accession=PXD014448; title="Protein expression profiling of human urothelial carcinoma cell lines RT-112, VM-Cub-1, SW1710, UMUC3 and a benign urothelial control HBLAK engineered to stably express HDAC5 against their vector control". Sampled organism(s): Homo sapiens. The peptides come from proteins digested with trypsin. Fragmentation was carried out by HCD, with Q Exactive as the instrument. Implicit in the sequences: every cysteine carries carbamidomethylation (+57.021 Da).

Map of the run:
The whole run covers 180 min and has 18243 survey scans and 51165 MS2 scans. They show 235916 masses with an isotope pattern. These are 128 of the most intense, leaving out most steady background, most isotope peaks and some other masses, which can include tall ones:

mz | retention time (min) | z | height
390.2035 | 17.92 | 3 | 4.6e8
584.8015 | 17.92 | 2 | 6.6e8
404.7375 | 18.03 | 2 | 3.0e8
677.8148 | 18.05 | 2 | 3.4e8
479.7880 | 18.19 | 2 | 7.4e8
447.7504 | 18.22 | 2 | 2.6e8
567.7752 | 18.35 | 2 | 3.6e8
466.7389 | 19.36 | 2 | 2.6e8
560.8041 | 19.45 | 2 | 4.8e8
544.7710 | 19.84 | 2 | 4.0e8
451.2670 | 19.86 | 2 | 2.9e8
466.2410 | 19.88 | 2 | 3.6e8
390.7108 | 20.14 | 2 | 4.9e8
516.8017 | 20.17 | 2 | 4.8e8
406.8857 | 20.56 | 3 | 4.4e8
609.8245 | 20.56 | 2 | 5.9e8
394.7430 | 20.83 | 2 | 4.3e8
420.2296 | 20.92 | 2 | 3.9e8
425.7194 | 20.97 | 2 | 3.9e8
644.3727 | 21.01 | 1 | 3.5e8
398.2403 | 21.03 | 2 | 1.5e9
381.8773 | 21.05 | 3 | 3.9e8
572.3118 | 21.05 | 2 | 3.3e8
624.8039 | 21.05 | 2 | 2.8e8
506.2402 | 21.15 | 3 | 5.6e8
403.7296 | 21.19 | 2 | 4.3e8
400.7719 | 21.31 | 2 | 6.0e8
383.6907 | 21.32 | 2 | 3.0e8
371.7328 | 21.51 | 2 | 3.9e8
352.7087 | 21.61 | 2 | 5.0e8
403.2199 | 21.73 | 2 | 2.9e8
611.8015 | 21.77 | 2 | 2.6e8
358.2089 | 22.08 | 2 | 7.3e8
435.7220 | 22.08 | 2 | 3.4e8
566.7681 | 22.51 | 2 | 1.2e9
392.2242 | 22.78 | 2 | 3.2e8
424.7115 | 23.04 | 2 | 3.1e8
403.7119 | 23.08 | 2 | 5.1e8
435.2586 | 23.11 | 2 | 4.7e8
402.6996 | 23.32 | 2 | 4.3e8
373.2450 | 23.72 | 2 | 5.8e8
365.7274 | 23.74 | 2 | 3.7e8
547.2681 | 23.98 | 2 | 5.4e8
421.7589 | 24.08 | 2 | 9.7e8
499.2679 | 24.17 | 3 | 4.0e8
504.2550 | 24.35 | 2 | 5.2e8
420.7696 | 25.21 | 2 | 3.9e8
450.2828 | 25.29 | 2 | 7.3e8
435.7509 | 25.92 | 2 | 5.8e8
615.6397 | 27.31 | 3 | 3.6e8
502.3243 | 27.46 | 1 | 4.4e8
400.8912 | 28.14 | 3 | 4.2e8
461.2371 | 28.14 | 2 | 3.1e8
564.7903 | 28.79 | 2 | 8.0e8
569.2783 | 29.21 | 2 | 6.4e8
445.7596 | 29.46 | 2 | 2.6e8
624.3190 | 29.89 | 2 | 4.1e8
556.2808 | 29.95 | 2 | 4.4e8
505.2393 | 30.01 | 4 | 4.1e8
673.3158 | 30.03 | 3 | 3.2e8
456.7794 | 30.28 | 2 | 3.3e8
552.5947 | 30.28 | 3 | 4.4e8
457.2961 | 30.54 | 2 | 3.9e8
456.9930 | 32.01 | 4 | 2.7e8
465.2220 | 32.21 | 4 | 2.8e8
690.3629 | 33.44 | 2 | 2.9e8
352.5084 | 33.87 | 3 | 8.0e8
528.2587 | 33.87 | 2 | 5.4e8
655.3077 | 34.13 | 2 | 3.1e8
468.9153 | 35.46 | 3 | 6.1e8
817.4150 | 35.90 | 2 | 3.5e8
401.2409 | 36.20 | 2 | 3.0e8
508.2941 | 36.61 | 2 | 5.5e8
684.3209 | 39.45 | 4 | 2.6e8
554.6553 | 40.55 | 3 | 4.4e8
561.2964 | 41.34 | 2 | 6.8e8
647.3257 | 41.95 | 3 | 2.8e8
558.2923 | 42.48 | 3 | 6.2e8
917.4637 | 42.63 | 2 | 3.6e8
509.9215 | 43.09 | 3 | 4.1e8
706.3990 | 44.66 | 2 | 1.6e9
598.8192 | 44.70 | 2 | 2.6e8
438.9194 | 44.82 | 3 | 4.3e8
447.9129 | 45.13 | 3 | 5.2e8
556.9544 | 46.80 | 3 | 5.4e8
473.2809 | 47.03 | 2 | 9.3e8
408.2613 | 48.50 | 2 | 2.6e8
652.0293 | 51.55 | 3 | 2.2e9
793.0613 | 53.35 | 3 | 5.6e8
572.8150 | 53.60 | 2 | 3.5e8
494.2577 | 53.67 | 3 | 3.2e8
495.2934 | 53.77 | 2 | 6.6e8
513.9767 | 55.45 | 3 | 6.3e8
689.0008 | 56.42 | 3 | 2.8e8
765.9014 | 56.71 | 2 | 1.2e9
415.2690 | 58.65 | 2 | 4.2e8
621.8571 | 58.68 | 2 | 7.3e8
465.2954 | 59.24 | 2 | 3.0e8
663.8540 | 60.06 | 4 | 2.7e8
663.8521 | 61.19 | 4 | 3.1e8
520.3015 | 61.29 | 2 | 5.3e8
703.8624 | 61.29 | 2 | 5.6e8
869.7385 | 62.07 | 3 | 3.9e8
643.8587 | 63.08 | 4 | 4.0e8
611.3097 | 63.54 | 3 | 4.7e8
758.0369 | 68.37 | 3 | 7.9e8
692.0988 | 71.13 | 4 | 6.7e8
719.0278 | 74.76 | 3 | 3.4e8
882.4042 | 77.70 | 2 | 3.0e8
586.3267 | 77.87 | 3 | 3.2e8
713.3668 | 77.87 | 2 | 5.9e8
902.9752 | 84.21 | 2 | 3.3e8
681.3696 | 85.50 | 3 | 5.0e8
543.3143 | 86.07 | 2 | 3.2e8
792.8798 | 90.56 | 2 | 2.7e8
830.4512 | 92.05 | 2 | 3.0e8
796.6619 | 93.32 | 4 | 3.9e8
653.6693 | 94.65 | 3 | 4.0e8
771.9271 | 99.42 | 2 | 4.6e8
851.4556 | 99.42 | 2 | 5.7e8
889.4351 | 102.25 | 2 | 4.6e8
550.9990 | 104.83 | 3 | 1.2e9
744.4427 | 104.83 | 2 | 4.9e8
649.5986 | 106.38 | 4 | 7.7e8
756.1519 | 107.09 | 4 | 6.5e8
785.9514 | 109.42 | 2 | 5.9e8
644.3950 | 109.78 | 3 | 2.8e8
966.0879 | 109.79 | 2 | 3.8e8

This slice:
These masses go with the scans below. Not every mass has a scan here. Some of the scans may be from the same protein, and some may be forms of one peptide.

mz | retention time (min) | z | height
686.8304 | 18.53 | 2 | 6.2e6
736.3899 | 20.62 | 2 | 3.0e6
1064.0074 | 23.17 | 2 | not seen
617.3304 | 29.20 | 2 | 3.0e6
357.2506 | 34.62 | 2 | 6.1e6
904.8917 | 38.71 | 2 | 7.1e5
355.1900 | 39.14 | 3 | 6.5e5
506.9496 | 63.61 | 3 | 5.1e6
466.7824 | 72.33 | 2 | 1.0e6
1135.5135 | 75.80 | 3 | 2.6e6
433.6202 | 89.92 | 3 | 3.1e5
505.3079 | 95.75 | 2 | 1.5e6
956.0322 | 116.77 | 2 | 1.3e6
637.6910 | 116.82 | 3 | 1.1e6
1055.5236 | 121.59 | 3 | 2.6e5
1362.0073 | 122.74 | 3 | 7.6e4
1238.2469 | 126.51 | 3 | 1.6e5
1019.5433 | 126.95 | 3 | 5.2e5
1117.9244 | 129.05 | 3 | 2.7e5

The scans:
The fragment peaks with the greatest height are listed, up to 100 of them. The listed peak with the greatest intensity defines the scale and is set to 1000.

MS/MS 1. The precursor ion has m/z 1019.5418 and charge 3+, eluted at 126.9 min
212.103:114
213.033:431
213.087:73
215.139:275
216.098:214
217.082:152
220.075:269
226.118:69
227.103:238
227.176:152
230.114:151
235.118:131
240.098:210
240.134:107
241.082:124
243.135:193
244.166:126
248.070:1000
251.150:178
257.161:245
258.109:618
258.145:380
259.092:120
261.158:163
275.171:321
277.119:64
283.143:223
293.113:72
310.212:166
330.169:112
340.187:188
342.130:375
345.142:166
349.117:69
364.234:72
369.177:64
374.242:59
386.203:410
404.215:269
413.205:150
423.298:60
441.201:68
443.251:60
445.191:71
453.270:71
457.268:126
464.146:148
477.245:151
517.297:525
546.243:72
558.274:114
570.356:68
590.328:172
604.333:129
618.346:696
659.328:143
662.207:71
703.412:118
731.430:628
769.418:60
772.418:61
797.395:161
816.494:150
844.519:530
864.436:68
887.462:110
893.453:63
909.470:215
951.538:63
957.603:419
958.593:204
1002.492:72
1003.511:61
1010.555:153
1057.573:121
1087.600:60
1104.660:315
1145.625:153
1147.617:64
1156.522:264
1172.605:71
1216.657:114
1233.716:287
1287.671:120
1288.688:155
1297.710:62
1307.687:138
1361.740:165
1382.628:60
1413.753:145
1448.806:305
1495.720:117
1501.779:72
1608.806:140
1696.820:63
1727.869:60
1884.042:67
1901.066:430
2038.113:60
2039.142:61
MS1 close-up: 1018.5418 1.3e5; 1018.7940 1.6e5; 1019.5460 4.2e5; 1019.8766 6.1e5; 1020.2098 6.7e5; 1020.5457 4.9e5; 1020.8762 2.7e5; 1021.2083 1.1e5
Identified fragments: 215.139 = int LT, 216.098 = int SQ, 217.082 = int TD, 220.075 = a2, 227.103 = int PE, 227.176 = int LL, 230.114 = int QE-CO, 235.118 = int HP, 240.098 = int QE-H2O, 243.135 = int EL, 248.070 = b2, 251.150 = int LH, 257.161 = y2-H2O, 258.109 = int QE, 258.145 = y2-NH3, 275.171 = y2, 277.119 = int EF, 330.169 = int SEL, 340.187 = int PEL, 345.142 = int SQE, 349.117 = b3, 364.234 = int LLH, 374.242 = int FLL, 386.203 = y3-H2O, 404.215 = y3, 443.251 = int SELL, 445.191 = int DSEL, 453.270 = int PELL, 457.268 = int LTLE, 464.146 = b4, 477.245 = int LHPE, 517.297 = y4, 618.346 = y5, 662.207 = b6-H2O, 731.430 = y6, 844.519 = y7, 957.603 = y8, 1010.555 = y17-H2O++, 1104.660 = y9, 1156.522 = b10, 1233.716 = y10, 1382.628 = b12, 1448.806 = y12, 1495.720 = b13, 1608.806 = b14, 1884.042 = y16-NH3, 1901.066 = y16, 2038.113 = y17
Proposed peptide: SCTDSELLLHPELLSQEFLLLTLEQK (prob. 90%)
From: Ashwin (C2orf49, Q9BVC5)
Probable second peptide in the scan: FYPEDVAEELIQDITQK (2+), giving 604.333 = y5, 1087.600 = y9, 1501.779 = y13, 1727.869 = y15

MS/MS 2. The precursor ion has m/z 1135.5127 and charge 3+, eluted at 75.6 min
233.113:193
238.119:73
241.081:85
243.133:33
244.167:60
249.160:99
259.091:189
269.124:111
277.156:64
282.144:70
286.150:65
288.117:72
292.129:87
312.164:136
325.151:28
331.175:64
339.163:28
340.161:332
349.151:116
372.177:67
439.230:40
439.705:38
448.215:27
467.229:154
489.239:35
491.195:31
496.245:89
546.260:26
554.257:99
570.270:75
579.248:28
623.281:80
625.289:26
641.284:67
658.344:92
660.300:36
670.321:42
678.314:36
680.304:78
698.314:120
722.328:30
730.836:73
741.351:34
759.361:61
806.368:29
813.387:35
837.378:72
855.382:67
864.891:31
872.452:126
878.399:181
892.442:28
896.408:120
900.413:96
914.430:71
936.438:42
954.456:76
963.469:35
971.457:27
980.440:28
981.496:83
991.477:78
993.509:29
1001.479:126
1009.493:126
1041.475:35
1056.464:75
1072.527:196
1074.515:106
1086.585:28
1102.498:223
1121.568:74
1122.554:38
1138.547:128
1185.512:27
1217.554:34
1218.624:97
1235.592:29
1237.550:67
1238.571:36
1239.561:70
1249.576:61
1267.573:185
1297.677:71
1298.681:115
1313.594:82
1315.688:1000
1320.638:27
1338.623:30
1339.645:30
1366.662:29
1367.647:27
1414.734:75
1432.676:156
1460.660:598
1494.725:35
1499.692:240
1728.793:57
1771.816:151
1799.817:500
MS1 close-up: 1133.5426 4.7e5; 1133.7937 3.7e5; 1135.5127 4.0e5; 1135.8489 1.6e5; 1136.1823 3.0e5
Identified fragments: nothing assigned
Proposed peptide: unknown

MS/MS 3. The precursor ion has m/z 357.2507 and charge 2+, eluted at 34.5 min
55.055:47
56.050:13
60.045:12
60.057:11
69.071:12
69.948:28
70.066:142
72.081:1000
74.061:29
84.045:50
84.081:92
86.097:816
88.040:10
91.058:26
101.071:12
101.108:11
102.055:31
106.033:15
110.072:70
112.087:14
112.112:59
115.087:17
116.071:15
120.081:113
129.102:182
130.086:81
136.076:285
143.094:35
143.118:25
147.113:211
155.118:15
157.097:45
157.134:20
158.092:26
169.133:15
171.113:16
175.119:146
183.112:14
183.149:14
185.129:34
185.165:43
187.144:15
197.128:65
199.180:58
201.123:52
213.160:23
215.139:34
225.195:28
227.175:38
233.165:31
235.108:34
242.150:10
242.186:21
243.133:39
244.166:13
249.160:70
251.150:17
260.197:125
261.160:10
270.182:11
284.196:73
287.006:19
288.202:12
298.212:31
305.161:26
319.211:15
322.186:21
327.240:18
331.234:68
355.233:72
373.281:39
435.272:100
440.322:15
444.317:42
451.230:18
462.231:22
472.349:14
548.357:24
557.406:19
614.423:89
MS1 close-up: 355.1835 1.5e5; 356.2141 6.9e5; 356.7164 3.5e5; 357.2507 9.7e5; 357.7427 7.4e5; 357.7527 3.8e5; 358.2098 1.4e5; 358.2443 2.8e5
Identified fragments: 72.081 = immonium V, 84.081 = immonium K-NH3, 86.097 = immonium L/I, 101.108 = immonium K, 129.102 = a2, 130.086 = y1-NH3, 143.118 = int GL-CO, 147.113 = y1, 157.097 = b2, 157.134 = int IA-CO, 171.113 = int GL, 185.129 = int IA, 199.180 = int LI-CO, 227.175 = int LI, 242.186 = a3, 260.197 = y2, 270.182 = b3, 284.196 = int GLI, 298.212 = int LIA, 331.234 = y3, 355.233 = int GLIA, 444.317 = y4, 557.406 = y5, 614.423 = y6
Proposed peptide: VGLIALK (prob. 99%)
From: Large ribosomal subunit protein uL3m (MRPL3, P09001)

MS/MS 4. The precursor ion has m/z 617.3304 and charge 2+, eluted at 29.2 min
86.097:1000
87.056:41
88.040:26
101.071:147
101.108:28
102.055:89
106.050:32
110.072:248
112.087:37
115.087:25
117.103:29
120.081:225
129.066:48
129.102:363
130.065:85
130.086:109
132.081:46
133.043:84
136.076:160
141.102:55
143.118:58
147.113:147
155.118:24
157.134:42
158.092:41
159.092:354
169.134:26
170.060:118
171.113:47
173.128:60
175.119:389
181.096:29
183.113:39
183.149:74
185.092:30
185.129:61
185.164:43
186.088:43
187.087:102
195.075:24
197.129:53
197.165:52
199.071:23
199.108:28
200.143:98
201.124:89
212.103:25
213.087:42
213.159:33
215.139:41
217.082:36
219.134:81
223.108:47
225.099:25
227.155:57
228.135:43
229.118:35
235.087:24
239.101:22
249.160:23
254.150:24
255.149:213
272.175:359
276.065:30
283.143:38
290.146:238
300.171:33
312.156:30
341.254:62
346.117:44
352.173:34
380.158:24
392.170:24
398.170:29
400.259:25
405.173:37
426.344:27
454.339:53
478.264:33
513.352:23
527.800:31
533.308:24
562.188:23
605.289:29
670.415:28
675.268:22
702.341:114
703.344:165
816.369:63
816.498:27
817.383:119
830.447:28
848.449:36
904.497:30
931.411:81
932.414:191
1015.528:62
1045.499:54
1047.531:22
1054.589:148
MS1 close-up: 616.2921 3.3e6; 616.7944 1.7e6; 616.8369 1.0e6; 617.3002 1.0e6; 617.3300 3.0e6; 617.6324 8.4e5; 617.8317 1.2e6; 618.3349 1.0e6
Identified fragments: 86.097 = immonium L/I, 88.040 = y1-H2O, 101.071 = immonium Q, 101.108 = a1, 106.050 = y1, 133.043 = immonium C(cam), 201.124 = y2-H2O, 219.134 = y2, 341.254 = b3, 426.344 = a4, 454.339 = b4, 670.415 = b6, 830.447 = b7, 1015.528 = b9
Proposed peptide: KIVITDCGQLS (prob. 99%)
From: Peptidyl-prolyl cis-trans isomerase F, mitochondrial (PPIF, P30405)
Probable second peptide in the scan: WIDNPTVDDR (2+), giving 175.119 = y1, 290.146 = y2, 300.171 = b2, 405.173 = y3, 605.289 = y5, 702.341 = y6, 931.411 = y8

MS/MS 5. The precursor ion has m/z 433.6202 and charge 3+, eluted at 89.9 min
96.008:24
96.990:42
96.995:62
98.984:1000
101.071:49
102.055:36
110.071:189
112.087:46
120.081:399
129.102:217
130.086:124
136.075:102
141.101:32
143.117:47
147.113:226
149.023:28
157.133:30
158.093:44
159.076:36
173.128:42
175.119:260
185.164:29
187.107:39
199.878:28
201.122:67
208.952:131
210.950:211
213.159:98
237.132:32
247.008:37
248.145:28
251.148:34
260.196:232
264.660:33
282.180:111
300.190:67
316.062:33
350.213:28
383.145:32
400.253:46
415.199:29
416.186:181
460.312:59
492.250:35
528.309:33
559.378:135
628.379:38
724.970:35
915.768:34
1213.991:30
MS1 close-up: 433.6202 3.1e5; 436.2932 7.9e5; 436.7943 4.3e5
Identified fragments: 101.071 = immonium Q, 129.102 = y1-H2O, 130.086 = y1-NH3, 147.113 = y1, 260.196 = y2, 264.660 = b5++, 400.253 = b4, 460.312 = y4, 528.309 = b5, 559.378 = y5
Proposed peptide: KSALQVLVSILK (prob. 99%)
From: Condensin-2 complex subunit D3 (NCAPD3, P42695)

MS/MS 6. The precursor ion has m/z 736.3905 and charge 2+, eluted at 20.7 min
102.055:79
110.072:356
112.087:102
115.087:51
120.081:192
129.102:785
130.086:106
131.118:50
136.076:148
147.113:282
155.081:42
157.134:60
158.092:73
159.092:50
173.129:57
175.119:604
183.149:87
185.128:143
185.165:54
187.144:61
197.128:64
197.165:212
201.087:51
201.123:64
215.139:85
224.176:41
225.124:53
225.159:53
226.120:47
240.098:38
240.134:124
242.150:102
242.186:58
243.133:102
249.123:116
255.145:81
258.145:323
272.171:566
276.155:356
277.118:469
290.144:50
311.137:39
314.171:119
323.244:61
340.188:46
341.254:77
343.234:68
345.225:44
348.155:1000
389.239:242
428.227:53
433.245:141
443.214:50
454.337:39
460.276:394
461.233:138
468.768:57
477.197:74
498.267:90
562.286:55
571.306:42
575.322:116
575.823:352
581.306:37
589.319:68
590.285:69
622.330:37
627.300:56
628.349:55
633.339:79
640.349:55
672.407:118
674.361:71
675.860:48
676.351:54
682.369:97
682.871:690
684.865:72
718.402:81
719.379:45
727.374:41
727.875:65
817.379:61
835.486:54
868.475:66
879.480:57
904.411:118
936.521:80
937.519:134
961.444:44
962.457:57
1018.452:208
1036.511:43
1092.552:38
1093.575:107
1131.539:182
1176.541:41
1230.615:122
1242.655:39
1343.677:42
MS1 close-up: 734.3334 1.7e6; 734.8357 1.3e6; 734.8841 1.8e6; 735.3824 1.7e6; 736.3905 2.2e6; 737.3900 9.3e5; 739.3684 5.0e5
Identified fragments: 102.055 = immonium E, 112.087 = immonium R-NH3, 158.092 = y1-NH3, 175.119 = y1, 224.176 = b2-H2O, 225.159 = b2-NH3, 242.186 = b2, 290.144 = y2, 323.244 = b3-H2O, 341.254 = b3, 433.245 = b9-H2O++, 454.337 = b4, 468.768 = b10-H2O++, 727.875 = precursor-NH3++, 817.379 = y8, 904.411 = y9, 936.521 = b10-H2O, 937.519 = b10-NH3, 1018.452 = y10, 1131.539 = y11, 1230.615 = y12, 1343.677 = y13
Proposed peptide: KLVINSGNGAVEDR (prob. 90%)
From: CD44 antigen (CD44, P16070)

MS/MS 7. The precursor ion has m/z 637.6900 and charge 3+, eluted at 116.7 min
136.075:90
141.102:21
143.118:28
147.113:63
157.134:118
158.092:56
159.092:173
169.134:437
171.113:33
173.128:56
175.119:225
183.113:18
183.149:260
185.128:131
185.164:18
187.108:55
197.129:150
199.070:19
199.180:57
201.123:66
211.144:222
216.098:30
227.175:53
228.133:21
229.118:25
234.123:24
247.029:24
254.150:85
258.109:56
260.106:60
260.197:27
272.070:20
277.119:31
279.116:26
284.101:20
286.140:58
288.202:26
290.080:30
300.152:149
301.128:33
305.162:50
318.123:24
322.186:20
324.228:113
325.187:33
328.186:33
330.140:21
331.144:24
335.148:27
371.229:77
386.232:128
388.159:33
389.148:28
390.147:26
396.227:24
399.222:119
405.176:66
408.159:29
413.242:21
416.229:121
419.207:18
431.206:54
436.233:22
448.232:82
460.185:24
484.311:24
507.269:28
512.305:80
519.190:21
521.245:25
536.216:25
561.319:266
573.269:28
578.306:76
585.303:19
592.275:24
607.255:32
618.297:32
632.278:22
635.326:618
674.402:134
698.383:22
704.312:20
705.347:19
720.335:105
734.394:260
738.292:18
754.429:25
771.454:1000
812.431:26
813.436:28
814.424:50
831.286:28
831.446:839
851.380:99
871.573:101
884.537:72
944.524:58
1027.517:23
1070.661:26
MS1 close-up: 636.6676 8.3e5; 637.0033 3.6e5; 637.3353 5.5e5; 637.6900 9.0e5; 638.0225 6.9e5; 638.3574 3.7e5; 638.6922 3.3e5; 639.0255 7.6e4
Identified fragments: 157.134 = a2, 158.092 = y1-NH3, 159.092 = immonium W, 175.119 = y1, 185.128 = b2, 286.140 = int ADV, 300.152 = b3, 318.123 = y2-NH3, 324.228 = int IPL, 328.186 = int DVL, 330.140 = int NSQ, 335.148 = y2, 371.229 = a4, 386.232 = y6++, 388.159 = int WNS, 399.222 = b4, 431.206 = y3-NH3, 448.232 = y3, 484.311 = a5, 512.305 = b5, 561.319 = y4, 674.402 = y5, 698.383 = b6, 754.429 = y6-NH3, 771.454 = y6, 812.431 = b7, 884.537 = y7, 1027.517 = b9
Proposed peptide: LADVLWNSQIPLLICR (prob. 99%)
From: NEDD8-activating enzyme E1 regulatory subunit (NAE1, Q13564)

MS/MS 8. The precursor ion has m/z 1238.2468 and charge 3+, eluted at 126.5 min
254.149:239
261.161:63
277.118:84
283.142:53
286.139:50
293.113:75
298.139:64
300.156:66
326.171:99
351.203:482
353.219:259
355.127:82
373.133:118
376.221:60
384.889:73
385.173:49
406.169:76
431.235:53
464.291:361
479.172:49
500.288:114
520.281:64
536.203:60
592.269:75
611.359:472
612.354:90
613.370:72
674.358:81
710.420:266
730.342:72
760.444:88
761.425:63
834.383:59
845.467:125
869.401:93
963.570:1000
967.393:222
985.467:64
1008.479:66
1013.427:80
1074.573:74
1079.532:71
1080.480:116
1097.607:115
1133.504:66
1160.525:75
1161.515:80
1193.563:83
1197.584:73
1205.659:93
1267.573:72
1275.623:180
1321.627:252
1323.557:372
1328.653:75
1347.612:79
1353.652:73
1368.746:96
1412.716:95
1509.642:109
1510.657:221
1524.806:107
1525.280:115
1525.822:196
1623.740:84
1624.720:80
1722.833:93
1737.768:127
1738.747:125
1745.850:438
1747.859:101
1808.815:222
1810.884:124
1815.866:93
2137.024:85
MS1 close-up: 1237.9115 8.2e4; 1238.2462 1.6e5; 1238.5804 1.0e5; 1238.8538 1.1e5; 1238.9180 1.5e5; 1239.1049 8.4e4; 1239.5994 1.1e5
Identified fragments: 254.149 = int PGV, 283.142 = int QPG, 300.156 = int LDA, 351.203 = y3, 353.219 = int PGVV, 355.127 = b4-H2O, 373.133 = b4, 406.169 = int QYN, 464.291 = y4, 500.288 = int PGVVF, 536.203 = int YEDQ, 611.359 = y5, 613.370 = int PGVVFL, 710.420 = y6, 963.570 = y9, 1013.427 = b9, 1205.659 = y11, 1323.557 = b11, 1368.746 = y12, 1509.642 = b12, 1510.657 = b12 isotope, 1624.720 = b27++, 1722.833 = y15-H2O, 1737.768 = b14, 1808.815 = b15
Proposed peptide: GADEEQVFHFYWLDAYEDQYNQPGVVFLFGK via the M+1 peak (prob. 90%)
From: DNA polymerase alpha catalytic subunit (POLA1, P09884)

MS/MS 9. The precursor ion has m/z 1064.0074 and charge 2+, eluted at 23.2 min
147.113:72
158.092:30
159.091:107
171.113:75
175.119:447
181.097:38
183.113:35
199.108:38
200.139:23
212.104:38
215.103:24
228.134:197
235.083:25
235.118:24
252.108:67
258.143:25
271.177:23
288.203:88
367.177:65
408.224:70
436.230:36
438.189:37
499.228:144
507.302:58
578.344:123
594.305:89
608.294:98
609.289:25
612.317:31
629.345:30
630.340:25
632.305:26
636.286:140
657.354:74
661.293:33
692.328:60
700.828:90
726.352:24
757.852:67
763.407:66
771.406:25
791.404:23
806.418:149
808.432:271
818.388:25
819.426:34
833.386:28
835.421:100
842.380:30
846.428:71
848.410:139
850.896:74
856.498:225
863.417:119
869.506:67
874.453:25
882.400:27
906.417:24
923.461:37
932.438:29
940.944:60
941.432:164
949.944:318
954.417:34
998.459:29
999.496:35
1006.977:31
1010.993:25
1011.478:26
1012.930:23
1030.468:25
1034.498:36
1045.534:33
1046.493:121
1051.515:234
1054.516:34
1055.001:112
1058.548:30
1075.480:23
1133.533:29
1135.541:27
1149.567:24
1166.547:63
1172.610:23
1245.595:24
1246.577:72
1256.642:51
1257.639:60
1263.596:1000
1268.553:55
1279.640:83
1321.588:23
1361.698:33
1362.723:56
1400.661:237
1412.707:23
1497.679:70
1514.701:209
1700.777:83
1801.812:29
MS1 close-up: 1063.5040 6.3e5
Identified fragments: 158.092 = y1-NH3, 159.091 = immonium W, 171.113 = int PT-CO, 175.119 = y1, 181.097 = int PT-H2O, 199.108 = int PT, 200.139 = a2, 212.104 = int NP, 228.134 = b2, 235.118 = int HP, 252.108 = int NH, 408.224 = b4-H2O, 438.189 = int WNH, 499.228 = int NPTW, 507.302 = y4, 578.344 = y5, 594.305 = b5-H2O, 612.317 = b5, 632.305 = y11++, 636.286 = int PTWNH, 692.328 = y12-NH3++, 700.828 = y12++, 726.352 = b6, 757.852 = y13++, 791.404 = y7-NH3, 808.432 = y7, 835.421 = a7, 842.380 = y14-NH3++, 850.896 = y14++, 863.417 = b7, 906.417 = y8-NH3, 923.461 = y8, 940.944 = y16-H2O++, 941.432 = y16-NH3++, 949.944 = y16++, 998.459 = y17-NH3++, 1006.977 = y17++, 1034.498 = y9-NH3, 1051.515 = y9, 1054.516 = precursor-H2O++, 1055.001 = precursor-NH3++, 1075.480 = b9, 1166.547 = y10, 1245.595 = y11-H2O, 1246.577 = y11-NH3, 1263.596 = y11, 1400.661 = y12, 1497.679 = y13-NH3, 1514.701 = y13, 1700.777 = y14, 1801.812 = y15
Proposed peptide: LNPTWNHPDQDTEAGFKR via the M+1 peak (prob. 99%)
From: MYG1 exonuclease (MYG1, Q9HB07)

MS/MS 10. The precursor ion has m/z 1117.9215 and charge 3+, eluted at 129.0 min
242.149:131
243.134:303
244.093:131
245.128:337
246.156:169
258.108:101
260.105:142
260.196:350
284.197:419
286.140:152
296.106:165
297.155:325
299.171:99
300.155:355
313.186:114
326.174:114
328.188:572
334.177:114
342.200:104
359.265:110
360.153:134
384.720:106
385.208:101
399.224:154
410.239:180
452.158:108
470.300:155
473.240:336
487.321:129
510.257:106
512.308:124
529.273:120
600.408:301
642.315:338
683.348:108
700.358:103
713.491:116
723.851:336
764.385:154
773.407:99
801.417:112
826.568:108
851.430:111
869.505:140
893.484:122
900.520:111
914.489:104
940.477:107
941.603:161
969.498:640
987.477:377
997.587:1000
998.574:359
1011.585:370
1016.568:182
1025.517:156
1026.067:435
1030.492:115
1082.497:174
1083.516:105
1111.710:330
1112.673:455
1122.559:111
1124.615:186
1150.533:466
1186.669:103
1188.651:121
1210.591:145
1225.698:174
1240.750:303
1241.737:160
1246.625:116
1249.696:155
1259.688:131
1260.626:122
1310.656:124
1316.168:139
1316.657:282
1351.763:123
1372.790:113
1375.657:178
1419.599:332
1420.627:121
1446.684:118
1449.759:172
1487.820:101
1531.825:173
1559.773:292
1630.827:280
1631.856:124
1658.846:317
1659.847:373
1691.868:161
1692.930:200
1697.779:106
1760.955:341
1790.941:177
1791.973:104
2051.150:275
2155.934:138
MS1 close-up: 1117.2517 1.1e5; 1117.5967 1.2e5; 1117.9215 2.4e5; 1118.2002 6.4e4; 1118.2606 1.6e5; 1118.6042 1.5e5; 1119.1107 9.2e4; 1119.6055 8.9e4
Identified fragments: 260.196 = y2, 284.197 = int ALV, 286.140 = int GID, 297.155 = int PQA, 300.155 = b3, 313.186 = int QAL, 342.200 = int VEL, 359.265 = y3, 399.224 = int GIDL, 410.239 = int PQAL, 452.158 = int CYQ, 470.300 = y4-NH3, 487.321 = y4, 510.257 = b5-H2O, 600.408 = y5, 713.491 = y6, 723.851 = b13++, 826.568 = y7, 941.603 = y8, 987.477 = b9, 1111.710 = y10, 1150.533 = b10, 1240.750 = y11, 1351.763 = y12-NH3, 1375.657 = b12, 1446.684 = b13, 1559.773 = b14, 1630.827 = y28-H2O++, 1658.846 = b15, 1659.847 = b15 isotope
Proposed peptide: AVELDSESRYPQALVCYQEGIDLLLQVLK via the M+2 peak (prob. 95%)
From: MIT domain-containing protein 1 (MITD1, Q8WV92)

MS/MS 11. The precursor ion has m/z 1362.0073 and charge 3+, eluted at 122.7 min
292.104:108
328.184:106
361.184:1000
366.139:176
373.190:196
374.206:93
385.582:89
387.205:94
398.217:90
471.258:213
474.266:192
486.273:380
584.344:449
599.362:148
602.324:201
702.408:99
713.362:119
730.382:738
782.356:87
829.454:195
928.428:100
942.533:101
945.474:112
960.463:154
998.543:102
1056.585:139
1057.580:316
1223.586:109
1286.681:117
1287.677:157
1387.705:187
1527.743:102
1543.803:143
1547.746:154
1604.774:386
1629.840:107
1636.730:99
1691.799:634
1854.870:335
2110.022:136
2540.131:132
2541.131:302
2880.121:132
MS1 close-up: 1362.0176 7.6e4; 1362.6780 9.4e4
Identified fragments: 361.184 = y3, 373.190 = b3, 374.206 = int PYL, 387.205 = int CLL, 471.258 = int PPYL, 474.266 = y4, 486.273 = b4, 584.344 = int PPYLL, 599.362 = b5, 602.324 = y5, 713.362 = y6-NH3, 730.382 = y6, 829.454 = y7, 942.533 = y8, 960.463 = b8, 1056.585 = y9, 1057.580 = y9 isotope, 1286.681 = y11, 1287.677 = y11 isotope, 1387.705 = y12, 1543.803 = b13, 1547.746 = y13, 1604.774 = y14, 1691.799 = y15, 1854.870 = y16
Proposed peptide: VCLLICNSPPYLLPAVESTTYSGCTTENLVQQIGER via the M+1 peak (prob. 99%)
From: Mediator of RNA polymerase II transcription subunit 25 (MED25, Q71SY5)

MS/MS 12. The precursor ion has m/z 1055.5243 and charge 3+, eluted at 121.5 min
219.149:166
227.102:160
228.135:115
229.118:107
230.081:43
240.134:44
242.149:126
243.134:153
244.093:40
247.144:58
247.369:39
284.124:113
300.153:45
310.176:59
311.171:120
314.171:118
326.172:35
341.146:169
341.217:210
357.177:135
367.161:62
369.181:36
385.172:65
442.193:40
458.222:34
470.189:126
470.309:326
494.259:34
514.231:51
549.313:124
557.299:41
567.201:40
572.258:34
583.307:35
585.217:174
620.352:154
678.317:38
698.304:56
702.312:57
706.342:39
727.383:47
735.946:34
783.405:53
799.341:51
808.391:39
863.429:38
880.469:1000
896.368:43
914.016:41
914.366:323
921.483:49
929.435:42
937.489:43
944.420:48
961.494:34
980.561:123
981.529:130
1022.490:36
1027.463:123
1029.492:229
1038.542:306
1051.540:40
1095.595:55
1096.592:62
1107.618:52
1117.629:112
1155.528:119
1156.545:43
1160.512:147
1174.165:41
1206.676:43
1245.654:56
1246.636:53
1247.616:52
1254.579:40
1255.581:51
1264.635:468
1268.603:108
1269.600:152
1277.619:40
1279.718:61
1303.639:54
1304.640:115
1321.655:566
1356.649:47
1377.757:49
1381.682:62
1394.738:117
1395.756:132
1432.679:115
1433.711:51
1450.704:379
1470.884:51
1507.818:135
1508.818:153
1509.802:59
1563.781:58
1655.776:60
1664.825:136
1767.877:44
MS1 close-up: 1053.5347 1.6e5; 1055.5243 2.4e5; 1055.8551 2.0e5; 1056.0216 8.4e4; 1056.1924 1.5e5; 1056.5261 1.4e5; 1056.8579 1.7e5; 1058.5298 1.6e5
Identified fragments: 219.149 = a2, 227.102 = int PE, 228.135 = int QV, 229.118 = int DL, 242.149 = int LQ, 243.134 = int IE, 244.093 = int NE, 247.144 = b2, 284.124 = int EGP, 300.153 = int IEG, 341.146 = int PNE, 341.217 = int LQV, 357.177 = int DLQ, 385.172 = int PEGT, 458.222 = int TDLQ, 470.189 = int PNEE, 549.313 = y5, 585.217 = int PNEED, 620.352 = y6, 698.304 = int PNEEDL, 880.469 = y8, 937.489 = y18-H2O++, 1022.490 = y28+++, 1027.463 = b9-H2O, 1038.542 = y10, 1051.540 = y20-H2O++, 1160.512 = b10, 1246.636 = y12-H2O, 1247.616 = y12-NH3, 1255.581 = b11-H2O, 1264.635 = y12, 1303.639 = y13-H2O, 1304.640 = y13-NH3, 1321.655 = y13, 1432.679 = y14-H2O, 1450.704 = y14, 1563.781 = y15, 1664.825 = y16
Proposed peptide: VFPNEEDLTDLQVTIEGPEGTPYAGGLFR (prob. 99%)
From: Ubiquitin-conjugating enzyme E2 S (UBE2S, Q16763)

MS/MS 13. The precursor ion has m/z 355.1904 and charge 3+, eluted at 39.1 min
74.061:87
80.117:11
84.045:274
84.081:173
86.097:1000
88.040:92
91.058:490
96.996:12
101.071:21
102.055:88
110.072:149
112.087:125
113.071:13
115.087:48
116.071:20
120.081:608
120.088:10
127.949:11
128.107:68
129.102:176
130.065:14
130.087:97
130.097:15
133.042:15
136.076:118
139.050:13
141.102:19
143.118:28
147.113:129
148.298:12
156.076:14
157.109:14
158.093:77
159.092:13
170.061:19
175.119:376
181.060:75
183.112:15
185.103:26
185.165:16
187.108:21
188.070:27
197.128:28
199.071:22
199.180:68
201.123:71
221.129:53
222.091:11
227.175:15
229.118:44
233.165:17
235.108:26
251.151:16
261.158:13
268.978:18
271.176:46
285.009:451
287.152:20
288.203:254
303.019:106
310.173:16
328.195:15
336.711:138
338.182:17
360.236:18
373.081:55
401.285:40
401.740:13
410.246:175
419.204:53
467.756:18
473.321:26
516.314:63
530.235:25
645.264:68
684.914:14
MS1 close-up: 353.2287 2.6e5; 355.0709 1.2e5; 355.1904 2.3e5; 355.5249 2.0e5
Identified fragments: 84.045 = immonium E-H2O, 86.097 = immonium L/I, 88.040 = immonium D, 102.055 = a1, 112.087 = immonium R-NH3, 120.081 = immonium F, 157.109 = y1-H2O, 158.093 = y1-NH3, 175.119 = y1, 199.180 = int LI-CO, 201.123 = int DL-CO, 227.175 = int LI, 229.118 = int DL, 271.176 = y2-NH3, 288.203 = y2, 328.195 = y5-NH3++, 336.711 = y5++, 401.285 = y3, 410.246 = y6++, 419.204 = int DFR, 467.756 = y7++, 516.314 = y4, 530.235 = b4-H2O, 645.264 = b5-H2O
Proposed peptide: EDFRDLIR (prob. 99%)
From: NEDD8-activating enzyme E1 regulatory subunit (NAE1, Q13564)

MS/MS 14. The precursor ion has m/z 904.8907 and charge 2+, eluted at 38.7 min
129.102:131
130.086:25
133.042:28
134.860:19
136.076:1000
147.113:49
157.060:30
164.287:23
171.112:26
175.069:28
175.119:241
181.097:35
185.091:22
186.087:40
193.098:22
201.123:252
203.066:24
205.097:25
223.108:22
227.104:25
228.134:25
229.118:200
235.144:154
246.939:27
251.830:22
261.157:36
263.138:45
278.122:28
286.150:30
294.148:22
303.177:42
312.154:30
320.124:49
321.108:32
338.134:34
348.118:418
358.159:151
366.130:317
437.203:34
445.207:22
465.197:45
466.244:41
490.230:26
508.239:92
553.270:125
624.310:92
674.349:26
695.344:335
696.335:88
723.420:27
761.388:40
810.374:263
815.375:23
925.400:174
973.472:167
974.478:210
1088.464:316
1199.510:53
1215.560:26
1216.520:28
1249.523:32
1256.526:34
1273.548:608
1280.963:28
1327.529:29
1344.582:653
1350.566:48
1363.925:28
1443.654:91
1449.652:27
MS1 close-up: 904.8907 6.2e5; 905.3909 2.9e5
Identified fragments: 136.076 = immonium Y, 171.112 = int VA, 175.069 = a2, 175.119 = y1, 186.087 = int GQ, 203.066 = b2, 228.134 = int VAG, 235.144 = int YV-CO, 263.138 = int YV, 286.150 = y2-NH3, 303.177 = y2, 338.134 = a3, 348.118 = b3-H2O, 366.130 = b3, 437.203 = a4, 465.197 = b4, 466.244 = y3, 553.270 = y4, 624.310 = y5, 695.344 = y6, 810.374 = y7, 925.400 = y8, 1088.464 = y9, 1199.510 = y10-NH3, 1216.520 = y10, 1273.548 = y11, 1344.582 = y12, 1443.654 = y13
Proposed peptide: N[Deamidated]SYVAGQYDDAASYQR (prob. 98%)
From: Glucose-6-phosphate 1-dehydrogenase (G6PD, P11413)

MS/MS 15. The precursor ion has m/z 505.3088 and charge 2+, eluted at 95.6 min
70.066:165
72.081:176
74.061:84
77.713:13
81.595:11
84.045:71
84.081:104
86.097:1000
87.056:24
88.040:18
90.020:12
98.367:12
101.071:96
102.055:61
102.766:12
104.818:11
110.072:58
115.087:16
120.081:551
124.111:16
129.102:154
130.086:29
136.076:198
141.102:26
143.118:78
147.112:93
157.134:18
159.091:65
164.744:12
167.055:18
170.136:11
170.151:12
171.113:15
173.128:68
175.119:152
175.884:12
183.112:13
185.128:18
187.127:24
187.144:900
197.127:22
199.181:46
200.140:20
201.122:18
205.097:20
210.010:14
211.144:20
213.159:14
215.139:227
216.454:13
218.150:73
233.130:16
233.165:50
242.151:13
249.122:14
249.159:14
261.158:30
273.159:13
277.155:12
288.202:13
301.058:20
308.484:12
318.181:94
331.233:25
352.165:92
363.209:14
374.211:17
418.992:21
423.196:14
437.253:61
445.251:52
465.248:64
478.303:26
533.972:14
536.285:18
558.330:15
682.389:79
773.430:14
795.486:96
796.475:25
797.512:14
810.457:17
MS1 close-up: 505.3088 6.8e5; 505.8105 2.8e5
Identified fragments: 74.061 = a1, 84.081 = immonium K-NH3, 86.097 = immonium L/I, 120.081 = immonium F, 129.102 = y1-H2O, 130.086 = y1-NH3, 143.118 = int LG-CO, 147.112 = y1, 157.134 = int LA-CO, 171.113 = int LG, 185.128 = int LA, 187.144 = a2, 197.127 = b2-H2O, 200.140 = y2-H2O, 201.122 = y2-NH3, 205.097 = int GF, 215.139 = b2, 218.150 = y2, 233.165 = int FL-CO, 261.158 = int FL, 318.181 = int LGF, 331.233 = y3, 352.165 = int GFF, 465.248 = int LGFF, 478.303 = y4, 682.389 = y6
Proposed peptide: TLLGFFLAK (prob. 99%)
From: DNA polymerase alpha catalytic subunit (POLA1, P09884)

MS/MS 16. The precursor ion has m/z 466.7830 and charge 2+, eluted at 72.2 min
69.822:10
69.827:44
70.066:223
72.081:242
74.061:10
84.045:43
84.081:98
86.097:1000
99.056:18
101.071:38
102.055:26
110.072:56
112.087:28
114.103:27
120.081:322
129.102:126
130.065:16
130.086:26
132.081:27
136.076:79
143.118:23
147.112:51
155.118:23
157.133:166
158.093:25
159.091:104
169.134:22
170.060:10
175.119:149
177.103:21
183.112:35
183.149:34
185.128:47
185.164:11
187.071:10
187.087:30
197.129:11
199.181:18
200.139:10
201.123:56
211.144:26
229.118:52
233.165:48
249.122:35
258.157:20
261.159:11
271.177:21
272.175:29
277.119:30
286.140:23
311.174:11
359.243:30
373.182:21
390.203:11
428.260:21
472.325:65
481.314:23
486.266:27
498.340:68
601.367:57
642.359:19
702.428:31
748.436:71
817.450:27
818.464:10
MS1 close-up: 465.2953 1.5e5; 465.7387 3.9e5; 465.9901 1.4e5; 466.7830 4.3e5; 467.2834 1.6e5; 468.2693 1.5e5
Identified fragments: 84.045 = immonium E-H2O, 86.097 = immonium L/I, 102.055 = immonium E, 112.087 = immonium R-NH3, 120.081 = immonium F, 157.133 = a2, 158.093 = y1-NH3, 175.119 = y1, 185.128 = b2, 233.165 = int LF-CO, 249.122 = int FE-CO, 261.159 = int LF, 271.177 = y2-NH3, 277.119 = int FE, 359.243 = y3, 390.203 = int LFE, 472.325 = y4, 601.367 = y5, 748.436 = y6
Proposed peptide: ALFEIALR (prob. 99%)
From: Activating signal cointegrator 1 complex subunit 3 (ASCC3, Q8N3C0)

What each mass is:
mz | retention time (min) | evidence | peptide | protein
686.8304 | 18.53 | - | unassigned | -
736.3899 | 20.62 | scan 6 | KLVINSGNGAVEDR | CD44
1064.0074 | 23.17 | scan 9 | LNPTWNHPDQDTEAGFKR via the M+1 peak | MYG1
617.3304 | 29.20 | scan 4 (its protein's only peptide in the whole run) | KIVITDCGQLS | PPIF (rests on one peptide)
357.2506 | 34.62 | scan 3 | VGLIALK | MRPL3
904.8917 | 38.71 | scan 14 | N[Deamidated]SYVAGQYDDAASYQR | G6PD
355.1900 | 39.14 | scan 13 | EDFRDLIR | NAE1
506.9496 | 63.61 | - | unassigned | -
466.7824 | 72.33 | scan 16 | ALFEIALR | ASCC3
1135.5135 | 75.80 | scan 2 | unassigned | -
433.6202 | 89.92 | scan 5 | KSALQVLVSILK | NCAPD3
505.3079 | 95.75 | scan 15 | TLLGFFLAK | POLA1
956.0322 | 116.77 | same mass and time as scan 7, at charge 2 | LADVLWNSQIPLLICR | NAE1
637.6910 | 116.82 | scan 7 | LADVLWNSQIPLLICR | NAE1
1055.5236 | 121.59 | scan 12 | VFPNEEDLTDLQVTIEGPEGTPYAGGLFR | UBE2S
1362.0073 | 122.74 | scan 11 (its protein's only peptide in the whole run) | VCLLICNSPPYLLPAVESTTYSGCTTENLVQQIGER via the M+1 peak | MED25 (rests on one peptide)
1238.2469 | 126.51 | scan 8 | GADEEQVFHFYWLDAYEDQYNQPGVVFLFGK via the M+1 peak | POLA1
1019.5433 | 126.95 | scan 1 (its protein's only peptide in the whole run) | SCTDSELLLHPELLSQEFLLLTLEQK | C2orf49 (rests on one peptide)
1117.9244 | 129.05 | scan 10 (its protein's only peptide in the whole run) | AVELDSESRYPQALVCYQEGIDLLLQVLK via the M+2 peak | MITD1 (rests on one peptide)

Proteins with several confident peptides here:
- Scans 7 and 13: 2 peptides of NEDD8-activating enzyme E1 regulatory subunit (NAE1, Q13564). These scans cover residues 139-154 and 241-248 of its 534 residues.
- Scans 8 and 15: 2 peptides of DNA polymerase alpha catalytic subunit (POLA1, P09884). These scans cover residues 334-364 and 617-625 of its 1462 residues.